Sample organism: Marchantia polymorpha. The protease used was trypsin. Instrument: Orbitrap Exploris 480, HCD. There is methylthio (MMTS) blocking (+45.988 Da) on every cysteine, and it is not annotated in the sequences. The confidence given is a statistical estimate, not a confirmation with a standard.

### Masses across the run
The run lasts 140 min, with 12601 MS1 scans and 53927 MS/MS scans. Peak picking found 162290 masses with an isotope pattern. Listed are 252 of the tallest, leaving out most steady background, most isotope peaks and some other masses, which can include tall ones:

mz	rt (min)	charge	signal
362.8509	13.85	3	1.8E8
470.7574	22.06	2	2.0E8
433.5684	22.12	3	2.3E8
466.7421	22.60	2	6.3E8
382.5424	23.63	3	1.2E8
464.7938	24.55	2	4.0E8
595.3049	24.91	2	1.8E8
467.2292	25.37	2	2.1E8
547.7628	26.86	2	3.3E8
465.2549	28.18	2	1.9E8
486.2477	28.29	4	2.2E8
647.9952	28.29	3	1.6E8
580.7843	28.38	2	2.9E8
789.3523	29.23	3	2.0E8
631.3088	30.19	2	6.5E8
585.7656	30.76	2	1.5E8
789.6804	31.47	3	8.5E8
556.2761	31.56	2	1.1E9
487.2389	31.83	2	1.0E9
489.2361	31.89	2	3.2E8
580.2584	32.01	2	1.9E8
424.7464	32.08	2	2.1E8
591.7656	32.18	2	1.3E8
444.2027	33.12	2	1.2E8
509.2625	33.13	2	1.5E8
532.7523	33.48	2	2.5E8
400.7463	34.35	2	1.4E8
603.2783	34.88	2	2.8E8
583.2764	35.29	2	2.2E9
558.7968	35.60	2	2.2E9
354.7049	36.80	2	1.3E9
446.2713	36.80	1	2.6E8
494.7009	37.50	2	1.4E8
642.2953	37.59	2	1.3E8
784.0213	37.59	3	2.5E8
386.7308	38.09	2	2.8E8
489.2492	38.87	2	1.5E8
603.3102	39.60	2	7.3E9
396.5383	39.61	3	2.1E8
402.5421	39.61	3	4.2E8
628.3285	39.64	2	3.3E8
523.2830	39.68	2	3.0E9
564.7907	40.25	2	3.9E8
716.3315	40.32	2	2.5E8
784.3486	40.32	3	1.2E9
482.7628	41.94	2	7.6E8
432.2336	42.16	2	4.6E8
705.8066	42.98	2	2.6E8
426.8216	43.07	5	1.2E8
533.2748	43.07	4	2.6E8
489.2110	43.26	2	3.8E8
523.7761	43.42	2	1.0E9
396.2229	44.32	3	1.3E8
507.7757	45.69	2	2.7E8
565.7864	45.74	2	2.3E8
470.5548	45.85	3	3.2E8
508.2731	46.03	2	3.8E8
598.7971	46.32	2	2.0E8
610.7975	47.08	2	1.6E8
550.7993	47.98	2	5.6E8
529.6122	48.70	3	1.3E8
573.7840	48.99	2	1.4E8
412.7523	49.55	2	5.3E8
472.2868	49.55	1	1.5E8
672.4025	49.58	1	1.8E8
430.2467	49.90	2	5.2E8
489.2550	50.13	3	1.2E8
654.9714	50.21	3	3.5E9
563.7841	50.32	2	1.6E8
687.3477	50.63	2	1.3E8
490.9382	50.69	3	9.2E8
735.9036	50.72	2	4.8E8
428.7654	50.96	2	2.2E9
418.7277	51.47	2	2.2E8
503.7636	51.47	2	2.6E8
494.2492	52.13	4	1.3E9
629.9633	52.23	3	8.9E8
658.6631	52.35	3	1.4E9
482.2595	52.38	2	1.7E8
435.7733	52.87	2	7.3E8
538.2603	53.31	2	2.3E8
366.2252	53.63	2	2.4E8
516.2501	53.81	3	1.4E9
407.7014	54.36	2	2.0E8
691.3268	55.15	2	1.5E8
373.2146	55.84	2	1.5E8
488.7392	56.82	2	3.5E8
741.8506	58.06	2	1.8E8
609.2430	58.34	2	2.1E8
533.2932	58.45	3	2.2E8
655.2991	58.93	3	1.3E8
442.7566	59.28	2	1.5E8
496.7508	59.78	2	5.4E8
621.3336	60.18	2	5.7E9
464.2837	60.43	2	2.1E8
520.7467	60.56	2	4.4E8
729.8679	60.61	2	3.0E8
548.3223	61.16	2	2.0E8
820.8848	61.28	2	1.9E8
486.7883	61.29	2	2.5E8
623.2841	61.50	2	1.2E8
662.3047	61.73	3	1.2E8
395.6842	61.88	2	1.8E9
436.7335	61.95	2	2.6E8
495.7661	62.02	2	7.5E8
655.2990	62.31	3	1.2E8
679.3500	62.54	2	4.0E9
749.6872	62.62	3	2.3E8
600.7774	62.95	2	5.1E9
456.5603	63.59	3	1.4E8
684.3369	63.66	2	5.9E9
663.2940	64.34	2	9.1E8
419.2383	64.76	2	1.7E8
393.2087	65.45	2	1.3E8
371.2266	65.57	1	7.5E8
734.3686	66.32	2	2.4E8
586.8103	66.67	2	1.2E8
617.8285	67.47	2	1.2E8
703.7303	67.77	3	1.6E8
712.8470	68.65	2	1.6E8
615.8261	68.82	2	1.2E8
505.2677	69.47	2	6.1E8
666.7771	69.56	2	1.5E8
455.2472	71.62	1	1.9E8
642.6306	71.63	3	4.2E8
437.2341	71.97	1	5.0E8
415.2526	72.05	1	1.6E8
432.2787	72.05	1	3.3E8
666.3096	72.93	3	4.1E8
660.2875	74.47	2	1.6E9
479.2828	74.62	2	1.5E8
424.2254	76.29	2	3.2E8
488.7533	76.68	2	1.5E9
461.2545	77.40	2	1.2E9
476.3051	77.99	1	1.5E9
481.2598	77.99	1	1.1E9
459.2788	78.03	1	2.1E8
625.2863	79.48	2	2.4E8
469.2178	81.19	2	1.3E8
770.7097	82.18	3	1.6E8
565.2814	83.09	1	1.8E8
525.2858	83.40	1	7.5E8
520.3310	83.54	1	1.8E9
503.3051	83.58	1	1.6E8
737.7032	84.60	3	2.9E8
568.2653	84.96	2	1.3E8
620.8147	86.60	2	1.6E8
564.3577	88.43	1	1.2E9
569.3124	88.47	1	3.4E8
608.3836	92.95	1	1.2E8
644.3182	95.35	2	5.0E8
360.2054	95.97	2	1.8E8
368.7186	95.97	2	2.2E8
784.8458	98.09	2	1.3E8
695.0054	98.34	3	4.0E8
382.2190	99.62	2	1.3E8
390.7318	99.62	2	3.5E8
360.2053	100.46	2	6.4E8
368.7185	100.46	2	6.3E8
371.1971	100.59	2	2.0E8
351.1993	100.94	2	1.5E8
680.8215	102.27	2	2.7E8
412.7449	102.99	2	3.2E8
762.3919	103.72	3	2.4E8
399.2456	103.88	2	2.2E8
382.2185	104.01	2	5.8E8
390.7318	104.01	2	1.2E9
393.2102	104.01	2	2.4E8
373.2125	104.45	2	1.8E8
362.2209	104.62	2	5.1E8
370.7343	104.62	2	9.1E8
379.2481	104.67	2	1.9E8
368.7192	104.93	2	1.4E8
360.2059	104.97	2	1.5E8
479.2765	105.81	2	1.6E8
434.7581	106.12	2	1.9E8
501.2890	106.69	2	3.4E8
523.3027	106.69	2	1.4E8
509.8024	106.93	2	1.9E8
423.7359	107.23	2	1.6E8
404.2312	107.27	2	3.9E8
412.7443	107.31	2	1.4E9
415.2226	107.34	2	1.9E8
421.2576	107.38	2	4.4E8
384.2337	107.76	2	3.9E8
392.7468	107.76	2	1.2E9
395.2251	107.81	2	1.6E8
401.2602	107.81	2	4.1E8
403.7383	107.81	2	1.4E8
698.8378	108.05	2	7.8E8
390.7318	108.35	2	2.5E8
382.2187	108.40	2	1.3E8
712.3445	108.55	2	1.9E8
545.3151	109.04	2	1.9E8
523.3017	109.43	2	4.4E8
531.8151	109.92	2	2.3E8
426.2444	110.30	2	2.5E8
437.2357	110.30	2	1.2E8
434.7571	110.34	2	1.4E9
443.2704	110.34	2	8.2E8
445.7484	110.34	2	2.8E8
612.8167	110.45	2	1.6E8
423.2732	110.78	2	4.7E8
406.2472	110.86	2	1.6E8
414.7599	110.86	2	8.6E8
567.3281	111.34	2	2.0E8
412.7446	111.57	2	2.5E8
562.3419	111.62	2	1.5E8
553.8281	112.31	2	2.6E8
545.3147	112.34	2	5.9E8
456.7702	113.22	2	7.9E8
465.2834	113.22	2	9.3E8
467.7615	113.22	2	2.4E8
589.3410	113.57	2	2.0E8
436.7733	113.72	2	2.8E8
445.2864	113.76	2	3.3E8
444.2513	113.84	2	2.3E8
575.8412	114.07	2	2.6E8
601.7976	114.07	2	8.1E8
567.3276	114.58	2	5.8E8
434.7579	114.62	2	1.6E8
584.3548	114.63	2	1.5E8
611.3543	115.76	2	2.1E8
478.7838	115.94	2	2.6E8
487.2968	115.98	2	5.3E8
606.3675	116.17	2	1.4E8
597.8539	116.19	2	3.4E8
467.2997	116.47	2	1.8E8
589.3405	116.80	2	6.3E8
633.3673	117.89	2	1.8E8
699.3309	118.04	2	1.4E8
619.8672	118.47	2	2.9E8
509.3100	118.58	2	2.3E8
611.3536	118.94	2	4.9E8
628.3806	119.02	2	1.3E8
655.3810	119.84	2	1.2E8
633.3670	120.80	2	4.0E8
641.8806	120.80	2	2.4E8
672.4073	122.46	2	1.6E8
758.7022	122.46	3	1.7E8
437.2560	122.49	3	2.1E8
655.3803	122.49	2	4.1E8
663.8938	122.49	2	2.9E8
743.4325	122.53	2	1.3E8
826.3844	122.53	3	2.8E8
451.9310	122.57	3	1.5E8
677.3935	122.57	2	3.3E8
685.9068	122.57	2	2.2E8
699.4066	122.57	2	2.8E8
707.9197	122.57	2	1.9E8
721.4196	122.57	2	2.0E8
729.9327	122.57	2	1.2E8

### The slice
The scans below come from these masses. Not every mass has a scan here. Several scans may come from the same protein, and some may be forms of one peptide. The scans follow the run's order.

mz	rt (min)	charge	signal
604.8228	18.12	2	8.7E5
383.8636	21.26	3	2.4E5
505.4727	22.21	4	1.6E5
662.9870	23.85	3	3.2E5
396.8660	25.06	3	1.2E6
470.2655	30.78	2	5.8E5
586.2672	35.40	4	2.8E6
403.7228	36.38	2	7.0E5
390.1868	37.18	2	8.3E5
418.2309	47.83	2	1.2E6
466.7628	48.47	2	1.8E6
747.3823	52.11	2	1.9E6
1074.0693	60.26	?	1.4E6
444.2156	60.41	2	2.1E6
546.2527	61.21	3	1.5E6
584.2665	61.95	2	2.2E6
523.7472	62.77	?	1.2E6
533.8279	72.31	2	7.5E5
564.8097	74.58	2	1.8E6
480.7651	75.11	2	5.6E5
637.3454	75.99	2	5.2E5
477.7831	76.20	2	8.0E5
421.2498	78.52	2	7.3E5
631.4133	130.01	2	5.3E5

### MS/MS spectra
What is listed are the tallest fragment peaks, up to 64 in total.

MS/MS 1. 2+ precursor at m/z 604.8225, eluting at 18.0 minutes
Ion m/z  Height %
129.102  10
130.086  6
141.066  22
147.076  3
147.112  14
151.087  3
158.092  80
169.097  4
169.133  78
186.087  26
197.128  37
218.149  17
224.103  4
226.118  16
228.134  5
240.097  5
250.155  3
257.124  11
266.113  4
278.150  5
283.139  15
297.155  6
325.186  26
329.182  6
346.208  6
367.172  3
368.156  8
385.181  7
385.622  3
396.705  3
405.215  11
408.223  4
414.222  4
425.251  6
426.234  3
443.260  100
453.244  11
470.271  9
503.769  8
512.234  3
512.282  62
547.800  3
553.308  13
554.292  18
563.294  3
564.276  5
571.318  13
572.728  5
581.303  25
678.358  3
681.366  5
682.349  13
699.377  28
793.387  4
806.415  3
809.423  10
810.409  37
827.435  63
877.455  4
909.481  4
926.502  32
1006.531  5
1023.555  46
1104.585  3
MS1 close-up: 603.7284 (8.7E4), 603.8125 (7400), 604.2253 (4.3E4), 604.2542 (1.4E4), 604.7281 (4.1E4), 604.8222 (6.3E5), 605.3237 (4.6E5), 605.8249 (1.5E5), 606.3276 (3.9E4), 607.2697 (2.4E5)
Assigned peaks:
| m/z | ion |
|---|---|
| 147.112 | y1+ +K |
| 218.149 | y2+ +A |
| 346.208 | y3+ +Q |
| 443.260 | y4+ +P |
| 571.318 | y5+ +Q |
| 699.377 | y6+ +Q |
| 827.435 | y7+ +Q |
| 414.222 | y7++ |
| 926.502 | y8+ +V |
| 1023.555 | y9+ +P |
| 512.282 | y9++ |
| 547.800 | y10++ +A |
| 186.087 | b2+ +NA |
| 283.139 | b3+ +P |
| 129.102 | y1-H2O+ |
| 130.086 | y1-NH3+ |
| 329.182 | y3-NH3+ |
| 425.251 | y4-H2O+ |
| 426.234 | y4-NH3+ |
| 554.292 | y5-NH3+ |
| 682.349 | y6-NH3+ |
| 810.409 | y7-NH3+ |
| 909.481 | y8-NH3+ |
| 1006.531 | y9-NH3+ |
| 503.769 | y9-NH3++ |
| 266.113 | b3-NH3+ |
| 158.092 | a2+ |
| 169.097 | int AP |
| 169.133 | int PV-CO |
| 197.128 | int PV |
| 226.118 | int QP |
| 228.134 | int VQ |
| 257.124 | int QQ |
| 297.155 | int PQA |
| 325.186 | int PVQ |
| 385.181 | int QQQ |
| 453.244 | int PVQQ |
| 581.303 | int PVQQQ |
| 678.358 | int PVQQQP |
Matches:
* NAPVQQQPQAK - 99%
From: Uncharacterized protein (Mp_7g08290, A0AAF6BXD1)

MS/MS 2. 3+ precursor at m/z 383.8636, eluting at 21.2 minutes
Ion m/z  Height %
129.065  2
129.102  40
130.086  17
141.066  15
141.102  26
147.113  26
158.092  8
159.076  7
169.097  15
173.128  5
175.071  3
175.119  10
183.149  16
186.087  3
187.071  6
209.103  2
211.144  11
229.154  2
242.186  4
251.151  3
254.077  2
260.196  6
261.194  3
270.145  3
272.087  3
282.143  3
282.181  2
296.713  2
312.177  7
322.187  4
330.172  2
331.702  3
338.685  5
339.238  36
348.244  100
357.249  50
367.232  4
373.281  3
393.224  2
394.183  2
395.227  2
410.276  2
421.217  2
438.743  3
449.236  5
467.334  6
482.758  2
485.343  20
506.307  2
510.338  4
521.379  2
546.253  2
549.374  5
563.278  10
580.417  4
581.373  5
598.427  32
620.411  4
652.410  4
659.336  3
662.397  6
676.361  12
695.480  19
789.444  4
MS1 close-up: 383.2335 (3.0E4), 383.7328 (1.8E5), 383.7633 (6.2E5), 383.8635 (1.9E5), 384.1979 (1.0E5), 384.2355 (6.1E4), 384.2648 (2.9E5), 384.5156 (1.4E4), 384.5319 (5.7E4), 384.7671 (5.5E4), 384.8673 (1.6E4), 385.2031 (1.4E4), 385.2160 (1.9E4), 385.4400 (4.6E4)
Assigned peaks:
| m/z | ion |
|---|---|
| 175.119 | y1+ +R |
| 312.177 | y2+ +H |
| 449.236 | y3+ +H |
| 563.278 | y4+ +N |
| 282.143 | y4++ |
| 676.361 | y5+ +L |
| 338.685 | y5++ |
| 789.444 | y6+ +I |
| 395.227 | y6++ |
| 438.743 | y7++ +S |
| 187.071 | b2+ +AD |
| 158.092 | y1-NH3+ |
| 546.253 | y4-NH3+ |
| 659.336 | y5-NH3+ |
| 330.172 | y5-NH3++ |
| 159.076 | a2+ |
Matches:
* ADSSILNHHR - 90%
From: Uncharacterized protein (Mp_7g08290, A0AAF6BXD1)

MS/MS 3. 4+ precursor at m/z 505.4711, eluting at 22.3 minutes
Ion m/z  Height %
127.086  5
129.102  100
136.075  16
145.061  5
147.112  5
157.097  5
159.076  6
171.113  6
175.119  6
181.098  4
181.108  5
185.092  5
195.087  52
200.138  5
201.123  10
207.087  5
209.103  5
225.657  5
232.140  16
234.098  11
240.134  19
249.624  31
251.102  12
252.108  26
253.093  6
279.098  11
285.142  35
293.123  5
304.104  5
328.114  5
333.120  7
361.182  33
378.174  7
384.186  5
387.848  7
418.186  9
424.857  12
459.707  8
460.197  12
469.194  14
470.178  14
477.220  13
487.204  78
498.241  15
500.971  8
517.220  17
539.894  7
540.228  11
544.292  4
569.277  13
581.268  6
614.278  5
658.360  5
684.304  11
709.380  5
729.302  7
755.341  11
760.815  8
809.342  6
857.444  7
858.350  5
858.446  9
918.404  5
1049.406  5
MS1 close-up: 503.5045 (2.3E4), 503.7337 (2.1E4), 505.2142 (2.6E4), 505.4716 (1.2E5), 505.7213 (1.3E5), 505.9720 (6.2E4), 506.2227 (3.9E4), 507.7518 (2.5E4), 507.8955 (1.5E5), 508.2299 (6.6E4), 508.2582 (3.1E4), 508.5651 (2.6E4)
Assigned peaks:
| m/z | ion |
|---|---|
| 175.119 | y1+ +R |
| 232.140 | y2+ +G |
| 361.182 | y3+ +E |
| 181.098 | y3++ |
| 498.241 | y4+ +H |
| 249.624 | y4++ |
| 569.277 | y5+ +A |
| 285.142 | y5++ |
| 684.304 | y6+ +D |
| 755.341 | y7+ +A |
| 378.174 | y7++ |
| 918.404 | y8+ +Y |
| 459.707 | y8++ |
| 517.220 | y9++ +D |
| 581.268 | y10++ +K |
| 387.848 | y10+++ |
| 760.815 | y13++ +DDE |
| 809.342 | y14++ +P |
| 539.894 | y14+++ |
| 145.061 | b2+ +GS |
| 614.278 | b6+ |
| 729.302 | b7+ +D |
| 858.350 | b8+ +E |
| 384.186 | b4-H2O+ |
| 500.971 | p-H2O++++ |
| 328.114 | int PDD |
| 136.075 | imm(Y) |
| 540.228 | y14+++ 13C |
Matches:
* GSEKPDDEKDYADAHEGR - 99%
From: Uncharacterized protein (Mp_7g08290, A0AAF6BXD1)

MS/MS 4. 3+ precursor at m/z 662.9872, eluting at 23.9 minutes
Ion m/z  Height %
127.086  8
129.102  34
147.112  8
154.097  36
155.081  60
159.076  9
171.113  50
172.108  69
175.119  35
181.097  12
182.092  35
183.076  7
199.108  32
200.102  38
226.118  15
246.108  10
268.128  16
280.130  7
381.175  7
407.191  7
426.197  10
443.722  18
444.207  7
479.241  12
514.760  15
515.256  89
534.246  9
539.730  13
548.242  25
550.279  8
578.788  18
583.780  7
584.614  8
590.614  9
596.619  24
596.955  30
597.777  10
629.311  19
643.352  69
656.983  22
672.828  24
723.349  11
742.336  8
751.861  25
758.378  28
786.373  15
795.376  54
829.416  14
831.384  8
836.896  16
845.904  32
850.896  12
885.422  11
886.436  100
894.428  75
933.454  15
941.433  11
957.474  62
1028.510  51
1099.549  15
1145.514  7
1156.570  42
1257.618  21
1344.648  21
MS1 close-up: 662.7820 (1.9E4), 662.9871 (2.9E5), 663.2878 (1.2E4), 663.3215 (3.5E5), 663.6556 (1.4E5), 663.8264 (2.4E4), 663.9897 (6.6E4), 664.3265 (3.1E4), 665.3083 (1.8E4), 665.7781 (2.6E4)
Assigned peaks:
| m/z | ion |
|---|---|
| 175.119 | y1+ +R |
| 515.256 | y4+ +PQD |
| 643.352 | y5+ +K |
| 758.378 | y6+ +D |
| 829.416 | y7+ +A |
| 886.436 | y8+ +G |
| 443.722 | y8++ |
| 957.474 | y9+ +A |
| 479.241 | y9++ |
| 1028.510 | y10+ +A |
| 514.760 | y10++ |
| 1099.549 | y11+ +A |
| 550.279 | y11++ |
| 1156.570 | y12+ +G |
| 578.788 | y12++ |
| 1257.618 | y13+ +T |
| 629.311 | y13++ |
| 1344.648 | y14+ +S |
| 672.828 | y14++ |
| 723.349 | y15++ +T |
| 751.861 | y16++ +G |
| 795.376 | y17++ +S |
| 845.904 | y18++ +T |
| 894.428 | y19++ +P |
| 596.619 | y19+++ |
| 200.102 | b2+ +QA |
| 831.384 | b9+ |
| 786.373 | y17-H2O++ |
| 836.896 | y18-H2O++ |
| 885.422 | y19-H2O++ |
| 182.092 | b2-H2O+ |
| 183.076 | b2-NH3+ |
| 280.130 | b3-NH3+ |
| 381.175 | b4-NH3+ |
| 941.433 | b11-H2O+ |
| 172.108 | a2+ |
| 656.983 | p-H2O+++ |
| 159.076 | int GT |
| 171.113 | int PT-CO |
| 181.097 | int PT-H2O |
| 199.108 | int PT |
| 226.118 | int PQ |
| 246.108 | int TSG |
| 444.207 | int PTSGT |
| 596.955 | y19+++ 13C |
Matches:
* QAPTSGTSTGAAAGADKPQDR - 99%
From: Uncharacterized protein (Mp_7g08290, A0AAF6BXD1)

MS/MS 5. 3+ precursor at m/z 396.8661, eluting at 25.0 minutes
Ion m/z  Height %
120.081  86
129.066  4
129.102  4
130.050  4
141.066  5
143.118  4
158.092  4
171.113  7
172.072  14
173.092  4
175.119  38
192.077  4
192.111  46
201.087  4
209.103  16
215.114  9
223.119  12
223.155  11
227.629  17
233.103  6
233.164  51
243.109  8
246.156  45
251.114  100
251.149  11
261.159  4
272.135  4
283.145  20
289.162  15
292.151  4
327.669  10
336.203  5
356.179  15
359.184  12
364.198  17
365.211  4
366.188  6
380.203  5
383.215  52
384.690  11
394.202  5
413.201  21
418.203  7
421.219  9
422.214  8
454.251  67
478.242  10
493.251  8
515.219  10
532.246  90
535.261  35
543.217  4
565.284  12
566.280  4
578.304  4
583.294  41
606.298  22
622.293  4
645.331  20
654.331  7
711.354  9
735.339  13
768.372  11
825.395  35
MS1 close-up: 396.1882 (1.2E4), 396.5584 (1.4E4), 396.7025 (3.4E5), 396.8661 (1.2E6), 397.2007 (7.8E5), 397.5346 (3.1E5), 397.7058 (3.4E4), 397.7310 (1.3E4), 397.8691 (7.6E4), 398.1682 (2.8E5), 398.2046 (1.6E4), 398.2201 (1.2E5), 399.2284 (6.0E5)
Assigned peaks:
| m/z | ion |
|---|---|
| 175.119 | y1+ +R |
| 246.156 | y2+ +A |
| 383.215 | y3+ +H |
| 192.111 | y3++ |
| 454.251 | y4+ +A |
| 227.629 | y4++ |
| 583.294 | y5+ +E |
| 292.151 | y5++ |
| 654.331 | y6+ +A |
| 327.669 | y6++ |
| 711.354 | y7+ +G |
| 356.179 | y7++ |
| 768.372 | y8+ +G |
| 384.690 | y8++ |
| 825.395 | y9+ +G |
| 413.201 | y9++ |
| 359.184 | y11+++ +HL |
| 251.114 | b2+ +(ac)-AH |
| 364.198 | b3+ +L |
| 421.219 | b4+ +G |
| 478.242 | b5+ +G |
| 535.261 | b6+ +G |
| 606.298 | b7+ +A |
| 735.339 | b8+ +E |
| 158.092 | y1-NH3+ |
| 366.188 | y3-NH3+ |
| 565.284 | y5-H2O+ |
| 283.145 | y5-H2O++ |
| 233.103 | b2-H2O+ |
| 223.119 | a2+ |
| 336.203 | a3+ |
| 578.304 | a7+ |
| 129.066 | int GA |
| 143.118 | int LG-CO |
| 171.113 | int LG |
| 172.072 | int GGG |
| 173.092 | int AE-CO |
| 201.087 | int AE |
| 209.103 | int AH |
| 223.155 | int HL-CO |
| 243.109 | int GGGA |
| 251.149 | int HL |
Matches:
* (ac)-AHLGGGAEAHAR - 99%
From: RNA helicase (AXG93_1130s1780, A0A176VG96)

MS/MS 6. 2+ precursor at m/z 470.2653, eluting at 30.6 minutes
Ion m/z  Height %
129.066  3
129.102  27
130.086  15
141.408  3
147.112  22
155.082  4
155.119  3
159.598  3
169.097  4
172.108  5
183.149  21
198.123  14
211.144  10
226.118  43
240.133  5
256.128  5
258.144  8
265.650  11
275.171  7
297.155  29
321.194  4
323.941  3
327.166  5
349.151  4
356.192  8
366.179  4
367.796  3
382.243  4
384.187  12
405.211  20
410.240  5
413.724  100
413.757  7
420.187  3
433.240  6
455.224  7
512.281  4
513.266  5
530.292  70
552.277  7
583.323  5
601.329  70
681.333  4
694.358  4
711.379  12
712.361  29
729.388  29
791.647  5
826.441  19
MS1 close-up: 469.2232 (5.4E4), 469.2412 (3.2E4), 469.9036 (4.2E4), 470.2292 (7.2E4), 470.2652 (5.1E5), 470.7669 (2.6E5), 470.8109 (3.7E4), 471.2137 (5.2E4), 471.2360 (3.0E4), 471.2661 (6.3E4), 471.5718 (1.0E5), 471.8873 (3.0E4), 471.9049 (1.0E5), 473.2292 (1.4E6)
Assigned peaks:
| m/z | ion |
|---|---|
| 147.112 | y1+ +K |
| 275.171 | y2+ +Q |
| 433.240 | y4+ +SA |
| 530.292 | y5+ +P |
| 265.650 | y5++ |
| 601.329 | y6+ +A |
| 729.388 | y7+ +Q |
| 826.441 | y8+ +P |
| 413.724 | y8++ |
| 211.144 | b2+ +LP |
| 410.240 | b4+ +QA |
| 129.102 | y1-H2O+ |
| 130.086 | y1-NH3+ |
| 258.144 | y2-NH3+ |
| 512.281 | y5-H2O+ |
| 513.266 | y5-NH3+ |
| 583.323 | y6-H2O+ |
| 711.379 | y7-H2O+ |
| 712.361 | y7-NH3+ |
| 356.192 | y7-H2O++ |
| 405.211 | y8-NH3++ |
| 321.194 | b3-H2O+ |
| 183.149 | a2+ |
| 382.243 | a4+ |
| 169.097 | int AP |
| 198.123 | int PQ-CO |
| 226.118 | int PQ |
| 256.128 | int APS |
| 297.155 | int PQA |
| 327.166 | int APSA |
| 384.187 | int QAPS |
| 552.277 | int PQAPSA |
Matches:
* LPQAPSAQK - 99%
From: Uncharacterized protein (Mp_7g08290, A0AAF6BXD1)

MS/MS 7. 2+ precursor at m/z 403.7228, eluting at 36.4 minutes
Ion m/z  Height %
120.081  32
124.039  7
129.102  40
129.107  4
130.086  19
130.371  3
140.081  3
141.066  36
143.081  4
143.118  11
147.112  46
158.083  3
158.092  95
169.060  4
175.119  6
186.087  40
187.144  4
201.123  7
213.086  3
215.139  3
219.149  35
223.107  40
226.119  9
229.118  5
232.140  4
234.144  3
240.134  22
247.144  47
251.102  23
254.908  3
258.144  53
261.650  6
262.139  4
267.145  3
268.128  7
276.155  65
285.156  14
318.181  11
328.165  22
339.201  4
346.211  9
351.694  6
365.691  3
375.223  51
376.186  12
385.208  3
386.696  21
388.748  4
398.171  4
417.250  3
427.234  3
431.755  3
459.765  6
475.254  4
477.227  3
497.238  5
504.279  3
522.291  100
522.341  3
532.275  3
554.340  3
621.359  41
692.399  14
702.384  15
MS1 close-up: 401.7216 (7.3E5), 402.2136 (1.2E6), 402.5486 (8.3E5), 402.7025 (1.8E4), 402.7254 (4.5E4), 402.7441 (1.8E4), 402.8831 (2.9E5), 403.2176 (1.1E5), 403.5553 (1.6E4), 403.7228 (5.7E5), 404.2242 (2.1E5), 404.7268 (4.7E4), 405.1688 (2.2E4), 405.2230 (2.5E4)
Assigned peaks:
| m/z | ion |
|---|---|
| 147.112 | y1+ +K |
| 276.155 | y2+ +E |
| 375.223 | y3+ +V |
| 522.291 | y4+ +F |
| 261.650 | y4++ |
| 621.359 | y5+ +V |
| 692.399 | y6+ +A |
| 186.087 | b2+ +NA |
| 285.156 | b3+ +V |
| 129.102 | y1-H2O+ |
| 130.086 | y1-NH3+ |
| 258.144 | y2-H2O+ |
| 504.279 | y4-H2O+ |
| 169.060 | b2-NH3+ |
| 267.145 | b3-H2O+ |
| 268.128 | b3-NH3+ |
| 158.092 | a2+ |
| 201.123 | int VE-CO |
| 219.149 | int VF-CO |
| 229.118 | int VE |
| 247.144 | int VF |
| 318.181 | int AVF |
| 346.211 | int VFV |
| 376.186 | int FVE |
| 417.250 | int AVFV |
| 475.254 | int VFVE |
| 120.081 | imm(F) |
Matches:
* NAVFVEK - 99%
From: J domain-containing protein (AXG93_4101s1200, A0A176VC91)

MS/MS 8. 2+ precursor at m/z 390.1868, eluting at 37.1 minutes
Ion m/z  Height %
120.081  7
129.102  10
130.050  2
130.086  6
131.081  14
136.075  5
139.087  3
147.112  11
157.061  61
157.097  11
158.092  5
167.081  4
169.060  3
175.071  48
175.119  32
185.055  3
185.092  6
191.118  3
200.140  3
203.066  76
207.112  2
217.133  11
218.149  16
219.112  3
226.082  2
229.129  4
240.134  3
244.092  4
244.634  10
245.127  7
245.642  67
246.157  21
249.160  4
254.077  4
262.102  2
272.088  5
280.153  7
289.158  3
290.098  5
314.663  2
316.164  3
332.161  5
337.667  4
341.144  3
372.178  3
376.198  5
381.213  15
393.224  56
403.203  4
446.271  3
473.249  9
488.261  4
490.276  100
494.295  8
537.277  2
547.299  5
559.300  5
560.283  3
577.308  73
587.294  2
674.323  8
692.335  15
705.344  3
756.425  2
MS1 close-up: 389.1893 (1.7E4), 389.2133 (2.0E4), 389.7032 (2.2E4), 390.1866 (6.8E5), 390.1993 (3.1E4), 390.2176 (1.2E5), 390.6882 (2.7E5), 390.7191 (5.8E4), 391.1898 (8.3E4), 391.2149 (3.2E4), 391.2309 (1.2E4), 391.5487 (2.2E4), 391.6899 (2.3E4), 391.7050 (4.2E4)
Assigned peaks:
| m/z | ion |
|---|---|
| 175.119 | y1+ +R |
| 246.157 | y2+ +A |
| 393.224 | y3+ +F |
| 490.276 | y4+ +P |
| 245.642 | y4++ |
| 577.308 | y5+ +S |
| 289.158 | y5++ |
| 692.335 | y6+ +D |
| 203.066 | b2+ +SD |
| 290.098 | b3+ +S |
| 158.092 | y1-NH3+ |
| 229.129 | y2-NH3+ |
| 376.198 | y3-NH3+ |
| 473.249 | y4-NH3+ |
| 559.300 | y5-H2O+ |
| 560.283 | y5-NH3+ |
| 280.153 | y5-H2O++ |
| 674.323 | y6-H2O+ |
| 337.667 | y6-H2O++ |
| 185.055 | b2-H2O+ |
| 272.088 | b3-H2O+ |
| 175.071 | a2+ |
| 262.102 | a3+ |
| 157.097 | int SP-CO |
| 167.081 | int SP-H2O |
| 185.092 | int SP |
| 191.118 | int FA-CO |
| 217.133 | int PF-CO |
| 219.112 | int FA |
| 245.127 | int PF |
| 316.164 | int PFA |
| 332.161 | int SPF |
| 120.081 | imm(F) |
Matches:
* SDSPFAR - 99%
From: Uncharacterized protein (Mp_7g08290, A0AAF6BXD1)

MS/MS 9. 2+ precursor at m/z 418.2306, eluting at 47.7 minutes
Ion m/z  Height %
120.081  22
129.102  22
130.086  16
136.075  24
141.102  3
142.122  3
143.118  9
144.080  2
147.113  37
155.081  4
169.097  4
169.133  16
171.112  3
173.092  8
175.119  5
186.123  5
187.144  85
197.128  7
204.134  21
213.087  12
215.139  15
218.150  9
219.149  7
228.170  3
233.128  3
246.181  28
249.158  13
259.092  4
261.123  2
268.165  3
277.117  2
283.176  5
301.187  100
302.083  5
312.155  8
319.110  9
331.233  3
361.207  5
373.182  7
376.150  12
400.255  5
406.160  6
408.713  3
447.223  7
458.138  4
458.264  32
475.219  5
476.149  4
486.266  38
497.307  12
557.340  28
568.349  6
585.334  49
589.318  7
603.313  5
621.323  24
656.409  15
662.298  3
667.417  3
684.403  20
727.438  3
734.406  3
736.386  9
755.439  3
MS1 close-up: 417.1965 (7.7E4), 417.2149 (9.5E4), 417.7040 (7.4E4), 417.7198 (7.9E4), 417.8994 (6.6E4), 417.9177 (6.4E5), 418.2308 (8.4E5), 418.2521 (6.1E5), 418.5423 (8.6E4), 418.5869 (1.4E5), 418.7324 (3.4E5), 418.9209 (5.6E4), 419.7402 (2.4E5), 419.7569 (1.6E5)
Assigned peaks:
| m/z | ion |
|---|---|
| 147.113 | y1+ +K |
| 246.181 | y2+ +V |
| 361.207 | y3+ +D |
| 458.264 | y4+ +P |
| 621.323 | y5+ +Y |
| 734.406 | y6+ +L |
| 215.139 | b2+ +TL |
| 129.102 | y1-H2O+ |
| 130.086 | y1-NH3+ |
| 228.170 | y2-H2O+ |
| 603.313 | y5-H2O+ |
| 197.128 | b2-H2O+ |
| 187.144 | a2+ |
| 312.155 | int PDV |
| 376.150 | int YPD |
| 475.219 | int YPDV |
| 136.075 | imm(Y) |
Matches:
* TLYPDVK - 95%
From: GDT1 family protein (AXG93_4697s1360, A0A176VNJ6)
Likely co-fragmented peptide: RESLVVAPVPGK [z=3] - y2+ 204.134, y3+ 301.187, b3+ 373.182, y4+ 400.255, b4+ 486.266, y5+ 497.307, b5+ 585.334, y7+ 667.417, b6+ 684.403, b7+ 755.439

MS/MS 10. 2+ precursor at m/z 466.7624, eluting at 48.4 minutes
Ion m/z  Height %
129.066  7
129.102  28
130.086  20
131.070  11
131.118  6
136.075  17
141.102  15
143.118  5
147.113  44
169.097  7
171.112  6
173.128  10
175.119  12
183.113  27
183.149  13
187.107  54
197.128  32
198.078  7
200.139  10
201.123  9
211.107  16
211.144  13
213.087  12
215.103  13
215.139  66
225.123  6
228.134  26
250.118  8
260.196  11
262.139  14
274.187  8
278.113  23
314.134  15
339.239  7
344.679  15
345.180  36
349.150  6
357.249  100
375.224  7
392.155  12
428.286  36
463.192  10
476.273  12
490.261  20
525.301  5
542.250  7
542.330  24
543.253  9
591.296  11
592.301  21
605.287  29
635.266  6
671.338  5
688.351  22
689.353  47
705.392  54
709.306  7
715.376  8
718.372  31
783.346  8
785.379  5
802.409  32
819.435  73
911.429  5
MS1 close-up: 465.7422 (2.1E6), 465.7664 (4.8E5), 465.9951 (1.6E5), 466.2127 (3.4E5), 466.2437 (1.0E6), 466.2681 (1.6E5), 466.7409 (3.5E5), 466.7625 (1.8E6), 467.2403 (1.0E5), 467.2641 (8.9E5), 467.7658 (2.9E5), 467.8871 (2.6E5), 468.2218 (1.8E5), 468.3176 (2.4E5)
Assigned peaks:
| m/z | ion |
|---|---|
| 147.113 | y1+ +K |
| 260.196 | y2+ +L |
| 357.249 | y3+ +P |
| 428.286 | y4+ +A |
| 542.330 | y5+ +N |
| 705.392 | y6+ +Y |
| 819.435 | y7+ +N |
| 228.134 | b2+ +IN |
| 129.102 | y1-H2O+ |
| 130.086 | y1-NH3+ |
| 339.239 | y3-H2O+ |
| 525.301 | y5-NH3+ |
| 802.409 | y7-NH3+ |
| 211.107 | b2-NH3+ |
| 200.139 | a2+ |
| 349.150 | int YNA |
| 392.155 | int NYN |
| 463.192 | int NYNA |
| 136.075 | imm(Y) |
Matches:
* INYNAPLK - 99%
From: Uncharacterized protein (Mp_7g08290, A0AAF6BXD1)

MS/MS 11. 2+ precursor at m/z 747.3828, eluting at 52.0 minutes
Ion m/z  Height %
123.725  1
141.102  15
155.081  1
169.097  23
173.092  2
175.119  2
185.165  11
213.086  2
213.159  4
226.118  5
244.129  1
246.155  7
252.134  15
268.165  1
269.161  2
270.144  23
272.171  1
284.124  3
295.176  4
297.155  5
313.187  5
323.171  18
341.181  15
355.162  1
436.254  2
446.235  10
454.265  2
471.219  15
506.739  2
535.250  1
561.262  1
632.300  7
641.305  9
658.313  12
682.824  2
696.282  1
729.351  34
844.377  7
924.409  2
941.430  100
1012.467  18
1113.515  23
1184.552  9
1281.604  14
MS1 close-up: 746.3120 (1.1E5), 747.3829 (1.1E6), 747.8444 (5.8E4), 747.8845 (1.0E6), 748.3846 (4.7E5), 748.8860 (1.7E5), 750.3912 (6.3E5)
Assigned peaks:
| m/z | ion |
|---|---|
| 175.119 | y1+ +R |
| 246.155 | y2+ +A |
| 446.235 | y4+ +AE |
| 561.262 | y5+ +D |
| 658.313 | y6+ +P |
| 729.351 | y7+ +A |
| 844.377 | y8+ +D |
| 941.430 | y9+ +P |
| 471.219 | y9++ |
| 1012.467 | y10+ +A |
| 506.739 | y10++ |
| 1113.515 | y11+ +T |
| 1184.552 | y12+ +A |
| 1281.604 | y13+ +P |
| 641.305 | y13++ |
| 213.159 | b2+ +LV |
| 924.409 | y9-NH3+ |
| 632.300 | y13-H2O++ |
| 185.165 | a2+ |
| 141.102 | int PA-CO |
| 155.081 | int AT-H2O |
| 169.097 | int PA |
| 173.092 | int AT |
| 213.086 | int PD |
| 226.118 | int ATA-H2O |
| 244.129 | int ATA |
| 252.134 | int PAT-H2O |
| 268.165 | int VPA |
| 270.144 | int PAT |
| 284.124 | int APD |
| 341.181 | int PATA |
| 355.162 | int APDA |
Matches:
* LVPATAPDAPDAEAR - 99%
From: Uncharacterized protein (Mp_7g08290, A0AAF6BXD1)

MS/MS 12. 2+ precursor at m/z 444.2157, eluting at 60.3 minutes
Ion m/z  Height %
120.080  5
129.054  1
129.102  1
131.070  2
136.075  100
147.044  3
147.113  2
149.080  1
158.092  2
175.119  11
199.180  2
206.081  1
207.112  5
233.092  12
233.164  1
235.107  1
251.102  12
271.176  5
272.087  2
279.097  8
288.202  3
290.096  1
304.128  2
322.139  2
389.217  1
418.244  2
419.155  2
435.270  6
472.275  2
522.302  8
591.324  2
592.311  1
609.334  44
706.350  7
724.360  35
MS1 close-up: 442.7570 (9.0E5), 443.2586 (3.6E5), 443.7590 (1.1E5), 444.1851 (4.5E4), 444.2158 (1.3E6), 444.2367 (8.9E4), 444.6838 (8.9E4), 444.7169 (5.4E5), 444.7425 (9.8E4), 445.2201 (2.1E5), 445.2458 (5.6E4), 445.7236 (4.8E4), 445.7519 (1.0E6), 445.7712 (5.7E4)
Assigned peaks:
| m/z | ion |
|---|---|
| 175.119 | y1+ +R |
| 288.202 | y2+ +L |
| 435.270 | y3+ +F |
| 522.302 | y4+ +S |
| 609.334 | y5+ +S |
| 724.360 | y6+ +D |
| 279.097 | b2+ +YD |
| 158.092 | y1-NH3+ |
| 271.176 | y2-NH3+ |
| 418.244 | y3-NH3+ |
| 591.324 | y5-H2O+ |
| 592.311 | y5-NH3+ |
| 706.350 | y6-H2O+ |
| 251.102 | a2+ |
| 207.112 | int SF-CO |
| 235.107 | int SF |
| 272.087 | int DSS-H2O |
| 290.096 | int DSS |
| 304.128 | int SSF-H2O |
| 322.139 | int SSF |
| 120.080 | imm(F) |
| 136.075 | imm(Y) |
Matches:
* YDSSFLR - 99%
From: Uncharacterized protein (Mp_7g08290, A0AAF6BXD1)

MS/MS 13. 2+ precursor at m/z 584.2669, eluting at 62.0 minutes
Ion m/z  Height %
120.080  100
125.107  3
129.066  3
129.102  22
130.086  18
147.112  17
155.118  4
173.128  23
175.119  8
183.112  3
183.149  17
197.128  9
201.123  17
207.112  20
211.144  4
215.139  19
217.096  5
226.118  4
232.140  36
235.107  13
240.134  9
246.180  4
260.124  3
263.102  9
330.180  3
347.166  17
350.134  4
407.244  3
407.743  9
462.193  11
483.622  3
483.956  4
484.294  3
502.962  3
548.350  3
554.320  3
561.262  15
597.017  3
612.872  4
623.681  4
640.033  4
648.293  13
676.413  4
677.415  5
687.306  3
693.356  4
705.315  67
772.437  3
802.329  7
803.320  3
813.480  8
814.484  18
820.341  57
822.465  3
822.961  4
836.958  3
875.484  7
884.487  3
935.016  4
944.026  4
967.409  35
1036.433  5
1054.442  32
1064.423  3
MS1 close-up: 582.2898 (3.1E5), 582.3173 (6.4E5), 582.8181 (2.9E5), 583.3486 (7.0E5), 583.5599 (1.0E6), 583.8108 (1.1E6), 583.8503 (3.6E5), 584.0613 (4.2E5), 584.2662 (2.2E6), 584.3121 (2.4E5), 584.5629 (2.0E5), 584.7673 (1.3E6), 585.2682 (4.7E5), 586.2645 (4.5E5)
Assigned peaks:
| m/z | ion |
|---|---|
| 175.119 | y1+ +R |
| 232.140 | y2+ +G |
| 347.166 | y3+ +D |
| 462.193 | y4+ +D |
| 561.262 | y5+ +V |
| 648.293 | y6+ +S |
| 705.315 | y7+ +G |
| 820.341 | y8+ +D |
| 967.409 | y9+ +F |
| 1054.442 | y10+ +S |
| 201.123 | b2+ +LS |
| 687.306 | y7-H2O+ |
| 802.329 | y8-H2O+ |
| 803.320 | y8-NH3+ |
| 1036.433 | y10-H2O+ |
| 183.112 | b2-H2O+ |
| 330.180 | b3-H2O+ |
| 173.128 | a2+ |
| 207.112 | int SF-CO |
| 217.096 | int SF-H2O |
| 235.107 | int SF |
| 263.102 | int FD |
| 350.134 | int SFD |
| 120.080 | imm(F) |
Matches:
* LSFDGSVDDGR - 99%
From: Uncharacterized protein (Mp_7g08290, A0AAF6BXD1)

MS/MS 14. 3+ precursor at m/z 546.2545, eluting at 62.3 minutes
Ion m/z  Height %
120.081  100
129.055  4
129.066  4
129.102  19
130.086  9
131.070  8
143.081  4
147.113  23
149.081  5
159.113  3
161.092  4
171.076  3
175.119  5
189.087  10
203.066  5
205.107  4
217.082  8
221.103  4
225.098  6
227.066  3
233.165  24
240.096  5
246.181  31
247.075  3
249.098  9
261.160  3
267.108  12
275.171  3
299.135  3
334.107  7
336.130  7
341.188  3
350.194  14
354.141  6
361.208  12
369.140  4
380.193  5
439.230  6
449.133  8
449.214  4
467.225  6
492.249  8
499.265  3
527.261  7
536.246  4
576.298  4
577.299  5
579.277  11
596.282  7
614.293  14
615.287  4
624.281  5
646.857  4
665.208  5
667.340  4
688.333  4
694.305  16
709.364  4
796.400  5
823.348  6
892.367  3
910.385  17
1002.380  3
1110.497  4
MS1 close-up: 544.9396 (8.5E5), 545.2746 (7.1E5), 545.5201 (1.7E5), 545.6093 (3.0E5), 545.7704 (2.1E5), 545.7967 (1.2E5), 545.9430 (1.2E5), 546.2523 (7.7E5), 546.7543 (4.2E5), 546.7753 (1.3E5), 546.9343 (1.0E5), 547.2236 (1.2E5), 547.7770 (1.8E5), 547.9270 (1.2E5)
Assigned peaks:
| m/z | ion |
|---|---|
| 147.113 | y1+ +K |
| 246.181 | y2+ +V |
| 361.208 | y3+ +D |
| 492.249 | y4+ +M |
| 579.277 | y5+ +S |
| 694.305 | y6+ +D |
| 823.348 | y7+ +E |
| 910.385 | y8+ +S |
| 1110.497 | y10+ +SI |
| 624.281 | y11++ +H |
| 261.160 | b2+ +FL |
| 527.261 | b4+ +EH |
| 614.293 | b5+ +S |
| 129.102 | y1-H2O+ |
| 130.086 | y1-NH3+ |
| 892.367 | y8-H2O+ |
| 596.282 | b5-H2O+ |
| 709.364 | b6-H2O+ |
| 796.400 | b7-H2O+ |
| 233.165 | a2+ |
| 499.265 | a4+ |
| 189.087 | int SE-CO |
| 203.066 | int DS |
| 217.082 | int SE |
| 225.098 | int HS |
| 247.075 | int MD |
| 249.098 | int EH-H2O |
| 267.108 | int EH |
| 334.107 | int DSM |
| 336.130 | int EHS-H2O |
| 354.141 | int EHS |
| 380.193 | int LEH |
| 449.133 | int DSMD |
| 467.225 | int LEHS |
| 120.081 | imm(F) |
Matches:
* FLEHSISEDSMDVK - 99%
From: Uncharacterized protein (Mp_7g08290, A0AAF6BXD1)

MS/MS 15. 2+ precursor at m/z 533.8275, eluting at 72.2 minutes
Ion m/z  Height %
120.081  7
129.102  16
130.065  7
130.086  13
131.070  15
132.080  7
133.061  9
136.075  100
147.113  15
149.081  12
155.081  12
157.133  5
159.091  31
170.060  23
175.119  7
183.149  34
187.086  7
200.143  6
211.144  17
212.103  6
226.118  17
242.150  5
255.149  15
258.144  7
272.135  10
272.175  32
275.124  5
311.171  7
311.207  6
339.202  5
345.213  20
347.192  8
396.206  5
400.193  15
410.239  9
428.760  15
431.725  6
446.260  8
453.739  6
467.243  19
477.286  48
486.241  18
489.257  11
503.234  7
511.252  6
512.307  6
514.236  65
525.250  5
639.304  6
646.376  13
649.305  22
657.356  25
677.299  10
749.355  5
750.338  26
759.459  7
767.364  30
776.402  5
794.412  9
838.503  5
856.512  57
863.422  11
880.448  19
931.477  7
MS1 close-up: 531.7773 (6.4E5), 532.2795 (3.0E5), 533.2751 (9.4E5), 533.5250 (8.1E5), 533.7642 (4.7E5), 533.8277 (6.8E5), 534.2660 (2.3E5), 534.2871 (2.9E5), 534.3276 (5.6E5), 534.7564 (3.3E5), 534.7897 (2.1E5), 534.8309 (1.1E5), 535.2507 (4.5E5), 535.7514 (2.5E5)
Assigned peaks:
| m/z | ion |
|---|---|
| 147.113 | y1+ +K |
| 345.213 | y3+ +PT |
| 446.260 | y4+ +T |
| 646.376 | y6+ +SL |
| 759.459 | y7+ +L |
| 856.512 | y8+ +P |
| 428.760 | y8++ |
| 477.286 | y9++ +P |
| 211.144 | b2+ +LP |
| 129.102 | y1-H2O+ |
| 130.086 | y1-NH3+ |
| 838.503 | y8-H2O+ |
| 183.149 | a2+ |
| 512.307 | int PLSLT |
Matches:
* LPPLSLTPTK - 99%
From: Uncharacterized protein (Mp_7g08290, A0AAF6BXD1)
Likely co-fragmented peptide: RDQNYPGAIAIHHPNVAEK [z=4] - b2+ 272.135, y3+ 347.192, b3+ 400.193, b4+ 514.236, y6+ 657.356, b5+ 677.299, y7+ 794.412, y8+ 931.477

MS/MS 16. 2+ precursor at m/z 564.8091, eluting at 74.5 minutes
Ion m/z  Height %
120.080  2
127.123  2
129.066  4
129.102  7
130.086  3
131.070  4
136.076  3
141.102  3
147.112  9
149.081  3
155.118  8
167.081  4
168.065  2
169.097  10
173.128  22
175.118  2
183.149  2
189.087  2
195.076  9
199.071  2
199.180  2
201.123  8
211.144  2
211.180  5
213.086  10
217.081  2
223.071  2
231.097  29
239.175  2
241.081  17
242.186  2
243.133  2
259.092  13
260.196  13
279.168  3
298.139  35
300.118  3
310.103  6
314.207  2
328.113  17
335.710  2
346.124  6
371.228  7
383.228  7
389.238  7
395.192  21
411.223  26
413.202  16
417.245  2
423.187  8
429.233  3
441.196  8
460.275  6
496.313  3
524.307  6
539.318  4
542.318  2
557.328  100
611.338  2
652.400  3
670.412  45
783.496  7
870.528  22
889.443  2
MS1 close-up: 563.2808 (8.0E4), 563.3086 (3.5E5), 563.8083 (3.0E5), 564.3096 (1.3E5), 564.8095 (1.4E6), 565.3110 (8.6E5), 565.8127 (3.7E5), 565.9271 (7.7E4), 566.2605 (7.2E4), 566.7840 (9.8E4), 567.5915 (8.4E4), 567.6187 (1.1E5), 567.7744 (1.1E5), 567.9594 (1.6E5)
Assigned peaks:
| m/z | ion |
|---|---|
| 147.112 | y1+ +K |
| 260.196 | y2+ +L |
| 389.238 | y3+ +E |
| 460.275 | y4+ +A |
| 557.328 | y5+ +P |
| 279.168 | y5++ |
| 670.412 | y6+ +L |
| 335.710 | y6++ |
| 783.496 | y7+ +I |
| 870.528 | y8+ +S |
| 259.092 | b2+ +EE |
| 346.124 | b3+ +S |
| 129.102 | y1-H2O+ |
| 130.086 | y1-NH3+ |
| 242.186 | y2-H2O+ |
| 371.228 | y3-H2O+ |
| 539.318 | y5-H2O+ |
| 652.400 | y6-H2O+ |
| 241.081 | b2-H2O+ |
| 328.113 | b3-H2O+ |
| 441.196 | b4-H2O+ |
| 231.097 | a2+ |
| 141.102 | int PA-CO |
| 169.097 | int PA |
| 173.128 | int SI-CO |
| 183.149 | int LP-CO |
| 189.087 | int ES-CO |
| 199.071 | int ES-H2O |
| 201.123 | int SI |
| 211.144 | int LP |
| 217.081 | int ES |
| 243.133 | int EL |
| 298.139 | int PAE |
| 314.207 | int SIL |
| 411.223 | int LPAE |
Matches:
* EESILPAELK - 99%
From: Uncharacterized protein (Mp_7g08290, A0AAF6BXD1)

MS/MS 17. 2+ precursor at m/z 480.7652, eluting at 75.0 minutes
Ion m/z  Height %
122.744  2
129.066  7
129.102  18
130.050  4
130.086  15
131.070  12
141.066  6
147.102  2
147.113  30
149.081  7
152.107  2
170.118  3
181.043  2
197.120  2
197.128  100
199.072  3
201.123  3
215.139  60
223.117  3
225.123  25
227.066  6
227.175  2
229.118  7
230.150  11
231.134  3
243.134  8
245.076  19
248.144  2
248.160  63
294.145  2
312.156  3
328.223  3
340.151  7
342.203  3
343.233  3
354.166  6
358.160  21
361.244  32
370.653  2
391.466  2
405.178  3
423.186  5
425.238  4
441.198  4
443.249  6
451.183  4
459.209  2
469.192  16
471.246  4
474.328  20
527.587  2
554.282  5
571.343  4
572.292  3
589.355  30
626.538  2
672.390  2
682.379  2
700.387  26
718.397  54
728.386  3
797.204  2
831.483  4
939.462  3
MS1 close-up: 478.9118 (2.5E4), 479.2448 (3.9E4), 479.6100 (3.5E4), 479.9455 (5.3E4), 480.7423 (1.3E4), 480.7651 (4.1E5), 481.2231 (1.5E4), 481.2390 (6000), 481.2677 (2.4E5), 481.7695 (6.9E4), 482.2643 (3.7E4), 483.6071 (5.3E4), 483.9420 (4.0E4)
Assigned peaks:
| m/z | ion |
|---|---|
| 147.113 | y1+ +K |
| 248.160 | y2+ +T |
| 361.244 | y3+ +L |
| 474.328 | y4+ +L |
| 589.355 | y5+ +D |
| 718.397 | y6+ +E |
| 831.483 | y7+ +L |
| 243.134 | b2+ +EL |
| 129.102 | y1-H2O+ |
| 130.086 | y1-NH3+ |
| 230.150 | y2-H2O+ |
| 231.134 | y2-NH3+ |
| 343.233 | y3-H2O+ |
| 571.343 | y5-H2O+ |
| 700.387 | y6-H2O+ |
| 225.123 | b2-H2O+ |
| 354.166 | b3-H2O+ |
| 469.192 | b4-H2O+ |
| 215.139 | a2+ |
| 201.123 | int DL-CO |
| 227.066 | int ED-H2O |
| 227.175 | int LL |
| 229.118 | int DL |
| 245.076 | int ED |
| 328.223 | int LLT |
| 340.151 | int LED-H2O |
| 342.203 | int DLL |
| 358.160 | int LED |
| 443.249 | int DLLT |
| 471.246 | int LEDL |
Matches:
* ELEDLLTK - 99%
From: RRM domain-containing protein (Mp_4g11450, A0AAF6B8T8)

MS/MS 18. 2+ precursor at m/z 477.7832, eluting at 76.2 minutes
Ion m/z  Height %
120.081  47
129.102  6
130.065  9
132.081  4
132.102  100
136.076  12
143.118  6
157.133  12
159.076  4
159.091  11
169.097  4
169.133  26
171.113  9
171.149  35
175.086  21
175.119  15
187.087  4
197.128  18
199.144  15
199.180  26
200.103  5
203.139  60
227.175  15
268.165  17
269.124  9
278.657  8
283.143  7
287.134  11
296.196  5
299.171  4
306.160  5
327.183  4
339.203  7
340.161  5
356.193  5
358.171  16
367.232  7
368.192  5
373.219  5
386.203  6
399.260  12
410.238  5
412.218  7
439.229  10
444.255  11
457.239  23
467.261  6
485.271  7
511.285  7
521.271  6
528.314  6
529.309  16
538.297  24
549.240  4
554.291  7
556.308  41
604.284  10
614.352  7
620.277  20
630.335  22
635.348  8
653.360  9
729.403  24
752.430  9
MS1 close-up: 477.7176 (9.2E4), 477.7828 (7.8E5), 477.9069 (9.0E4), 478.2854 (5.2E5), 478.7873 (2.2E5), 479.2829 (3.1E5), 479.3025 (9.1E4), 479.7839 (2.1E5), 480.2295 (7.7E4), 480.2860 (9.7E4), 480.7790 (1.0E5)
Assigned peaks:
| m/z | ion |
|---|---|
| 132.102 | y1+ +L |
| 203.139 | y2+ +A |
| 399.260 | y4+ +PV |
| 199.144 | b2+ +VV |
| 485.271 | b5+ +GTQ |
| 556.308 | b6+ +A |
| 653.360 | b7+ +P |
| 752.430 | b8+ +V |
| 339.203 | b4-H2O+ |
| 467.261 | b5-H2O+ |
| 538.297 | b6-H2O+ |
| 635.348 | b7-H2O+ |
| 171.149 | a2+ |
| 528.314 | a6+ |
| 268.165 | int APV |
| 269.124 | int GTQ-H2O |
| 287.134 | int GTQ |
| 358.171 | int GTQA |
| 386.203 | int VGTQ |
Matches:
* VVGTQAPVAL - 99%
From: NAD-dependent epimerase/dehydratase domain-containing protein (AXG93_464s1100, A0A176WQI7)

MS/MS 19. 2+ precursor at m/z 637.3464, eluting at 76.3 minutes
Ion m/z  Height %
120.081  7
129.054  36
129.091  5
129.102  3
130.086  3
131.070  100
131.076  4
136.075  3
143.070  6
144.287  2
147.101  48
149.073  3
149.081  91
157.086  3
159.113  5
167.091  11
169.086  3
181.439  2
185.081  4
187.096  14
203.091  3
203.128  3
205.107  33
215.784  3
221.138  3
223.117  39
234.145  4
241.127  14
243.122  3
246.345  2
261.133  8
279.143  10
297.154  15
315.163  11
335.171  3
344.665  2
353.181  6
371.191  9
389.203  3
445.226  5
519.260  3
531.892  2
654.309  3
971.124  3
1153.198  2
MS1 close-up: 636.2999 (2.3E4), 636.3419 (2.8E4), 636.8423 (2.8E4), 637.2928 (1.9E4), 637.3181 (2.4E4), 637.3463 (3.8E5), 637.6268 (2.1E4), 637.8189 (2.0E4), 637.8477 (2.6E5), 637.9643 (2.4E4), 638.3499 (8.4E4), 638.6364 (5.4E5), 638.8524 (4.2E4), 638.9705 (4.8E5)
Assigned peaks: nothing assigned
Matches: none found

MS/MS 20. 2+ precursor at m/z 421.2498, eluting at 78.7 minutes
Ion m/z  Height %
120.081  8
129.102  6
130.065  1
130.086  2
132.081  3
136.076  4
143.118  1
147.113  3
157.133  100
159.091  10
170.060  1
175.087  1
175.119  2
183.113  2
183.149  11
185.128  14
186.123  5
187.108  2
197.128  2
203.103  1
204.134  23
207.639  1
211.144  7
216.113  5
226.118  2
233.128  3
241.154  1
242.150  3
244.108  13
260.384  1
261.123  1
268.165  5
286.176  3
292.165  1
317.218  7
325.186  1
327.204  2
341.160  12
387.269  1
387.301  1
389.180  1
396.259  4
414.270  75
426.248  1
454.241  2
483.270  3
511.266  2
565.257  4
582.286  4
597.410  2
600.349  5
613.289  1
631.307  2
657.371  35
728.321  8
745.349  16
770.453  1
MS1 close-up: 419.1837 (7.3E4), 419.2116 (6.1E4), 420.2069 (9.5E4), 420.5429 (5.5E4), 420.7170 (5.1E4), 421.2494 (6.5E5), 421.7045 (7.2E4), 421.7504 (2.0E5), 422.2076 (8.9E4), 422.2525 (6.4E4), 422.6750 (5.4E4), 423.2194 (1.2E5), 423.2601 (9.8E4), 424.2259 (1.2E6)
Assigned peaks:
| m/z | ion |
|---|---|
| 147.113 | y1+ +K |
| 204.134 | y2+ +G |
| 317.218 | y3+ +L |
| 414.270 | y4+ +P |
| 207.639 | y4++ |
| 600.349 | y5+ +W |
| 657.371 | y6+ +G |
| 770.453 | y7+ +I |
| 185.128 | b2+ +AI |
| 242.150 | b3+ +G |
| 129.102 | y1-H2O+ |
| 130.086 | y1-NH3+ |
| 186.123 | y2-H2O+ |
| 187.108 | y2-NH3+ |
| 396.259 | y4-H2O+ |
| 292.165 | y5-NH3++ |
| 157.133 | a2+ |
| 183.149 | int PL-CO |
| 211.144 | int PL |
| 216.113 | int GW-CO |
| 244.108 | int GW |
| 268.165 | int PLG |
| 341.160 | int GWP |
| 454.241 | int IGWP |
| 159.091 | imm(W) |
Matches:
* AIGWPLGK - 99%
From: Uncharacterized protein (Mp_7g08290, A0AAF6BXD1)

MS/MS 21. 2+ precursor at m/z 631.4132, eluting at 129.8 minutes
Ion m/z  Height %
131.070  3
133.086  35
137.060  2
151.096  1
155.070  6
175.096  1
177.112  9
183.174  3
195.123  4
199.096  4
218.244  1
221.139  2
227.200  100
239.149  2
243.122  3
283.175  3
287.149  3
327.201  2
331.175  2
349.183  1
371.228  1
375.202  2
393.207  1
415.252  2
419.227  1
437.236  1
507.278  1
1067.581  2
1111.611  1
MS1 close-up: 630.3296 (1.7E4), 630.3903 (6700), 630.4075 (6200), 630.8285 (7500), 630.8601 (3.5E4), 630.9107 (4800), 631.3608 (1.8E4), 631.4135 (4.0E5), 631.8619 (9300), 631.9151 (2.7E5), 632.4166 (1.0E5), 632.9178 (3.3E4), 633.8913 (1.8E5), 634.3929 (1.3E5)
Assigned peaks: nothing assigned
Matches: not identified

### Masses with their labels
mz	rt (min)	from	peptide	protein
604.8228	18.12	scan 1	NAPVQQQPQAK	Uncharacterized protein (A0AAF6BXD1)
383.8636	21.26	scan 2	ADSSILNHHR	Uncharacterized protein (A0AAF6BXD1)
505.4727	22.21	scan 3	GSEKPDDEKDYADAHEGR	Uncharacterized protein (A0AAF6BXD1)
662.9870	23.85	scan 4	QAPTSGTSTGAAAGADKPQDR	Uncharacterized protein (A0AAF6BXD1)
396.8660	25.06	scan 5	(ac)-AHLGGGAEAHAR	RNA helicase (A0A176VG96)
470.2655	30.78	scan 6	LPQAPSAQK	Uncharacterized protein (A0AAF6BXD1)
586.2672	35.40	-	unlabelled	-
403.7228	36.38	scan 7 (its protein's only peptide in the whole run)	NAVFVEK	J domain-containing protein (A0A176VC91) (rests on one peptide)
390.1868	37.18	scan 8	SDSPFAR	Uncharacterized protein (A0AAF6BXD1)
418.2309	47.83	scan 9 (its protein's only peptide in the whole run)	TLYPDVK	GDT1 family protein (A0A176VNJ6) (rests on one peptide)
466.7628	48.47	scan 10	INYNAPLK	Uncharacterized protein (A0AAF6BXD1)
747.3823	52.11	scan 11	LVPATAPDAPDAEAR	Uncharacterized protein (A0AAF6BXD1)
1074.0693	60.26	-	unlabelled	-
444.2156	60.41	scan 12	YDSSFLR	Uncharacterized protein (A0AAF6BXD1)
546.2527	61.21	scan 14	FLEHSISEDSMDVK	Uncharacterized protein (A0AAF6BXD1)
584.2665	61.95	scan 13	LSFDGSVDDGR	Uncharacterized protein (A0AAF6BXD1)
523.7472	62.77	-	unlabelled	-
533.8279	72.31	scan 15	LPPLSLTPTK	Uncharacterized protein (A0AAF6BXD1)
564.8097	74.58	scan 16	EESILPAELK	Uncharacterized protein (A0AAF6BXD1)
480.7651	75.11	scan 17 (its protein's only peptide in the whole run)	ELEDLLTK	RRM domain-containing protein (A0AAF6B8T8) (rests on one peptide)
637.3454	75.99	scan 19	unlabelled	-
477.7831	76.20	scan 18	VVGTQAPVAL	NAD-dependent epimerase/dehydratase domain-containing protein (A0A176WQI7)
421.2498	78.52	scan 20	AIGWPLGK	Uncharacterized protein (A0AAF6BXD1)
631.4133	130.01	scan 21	unlabelled	-

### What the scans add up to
- Scans 1, 2, 3, 4, 6, 8, 10, 11, 12, 13, 14, 15, 16 and 20: 14 peptides of Uncharacterized protein (Mp_7g08290, A0AAF6BXD1). These scans cover residues 6-13, 29-39, 69-88, 168-188, 199-207, 216-226, 397-414, 525-539, 545-554, 684-691, 706-712, 762-768 and 847-860 of its 892 residues.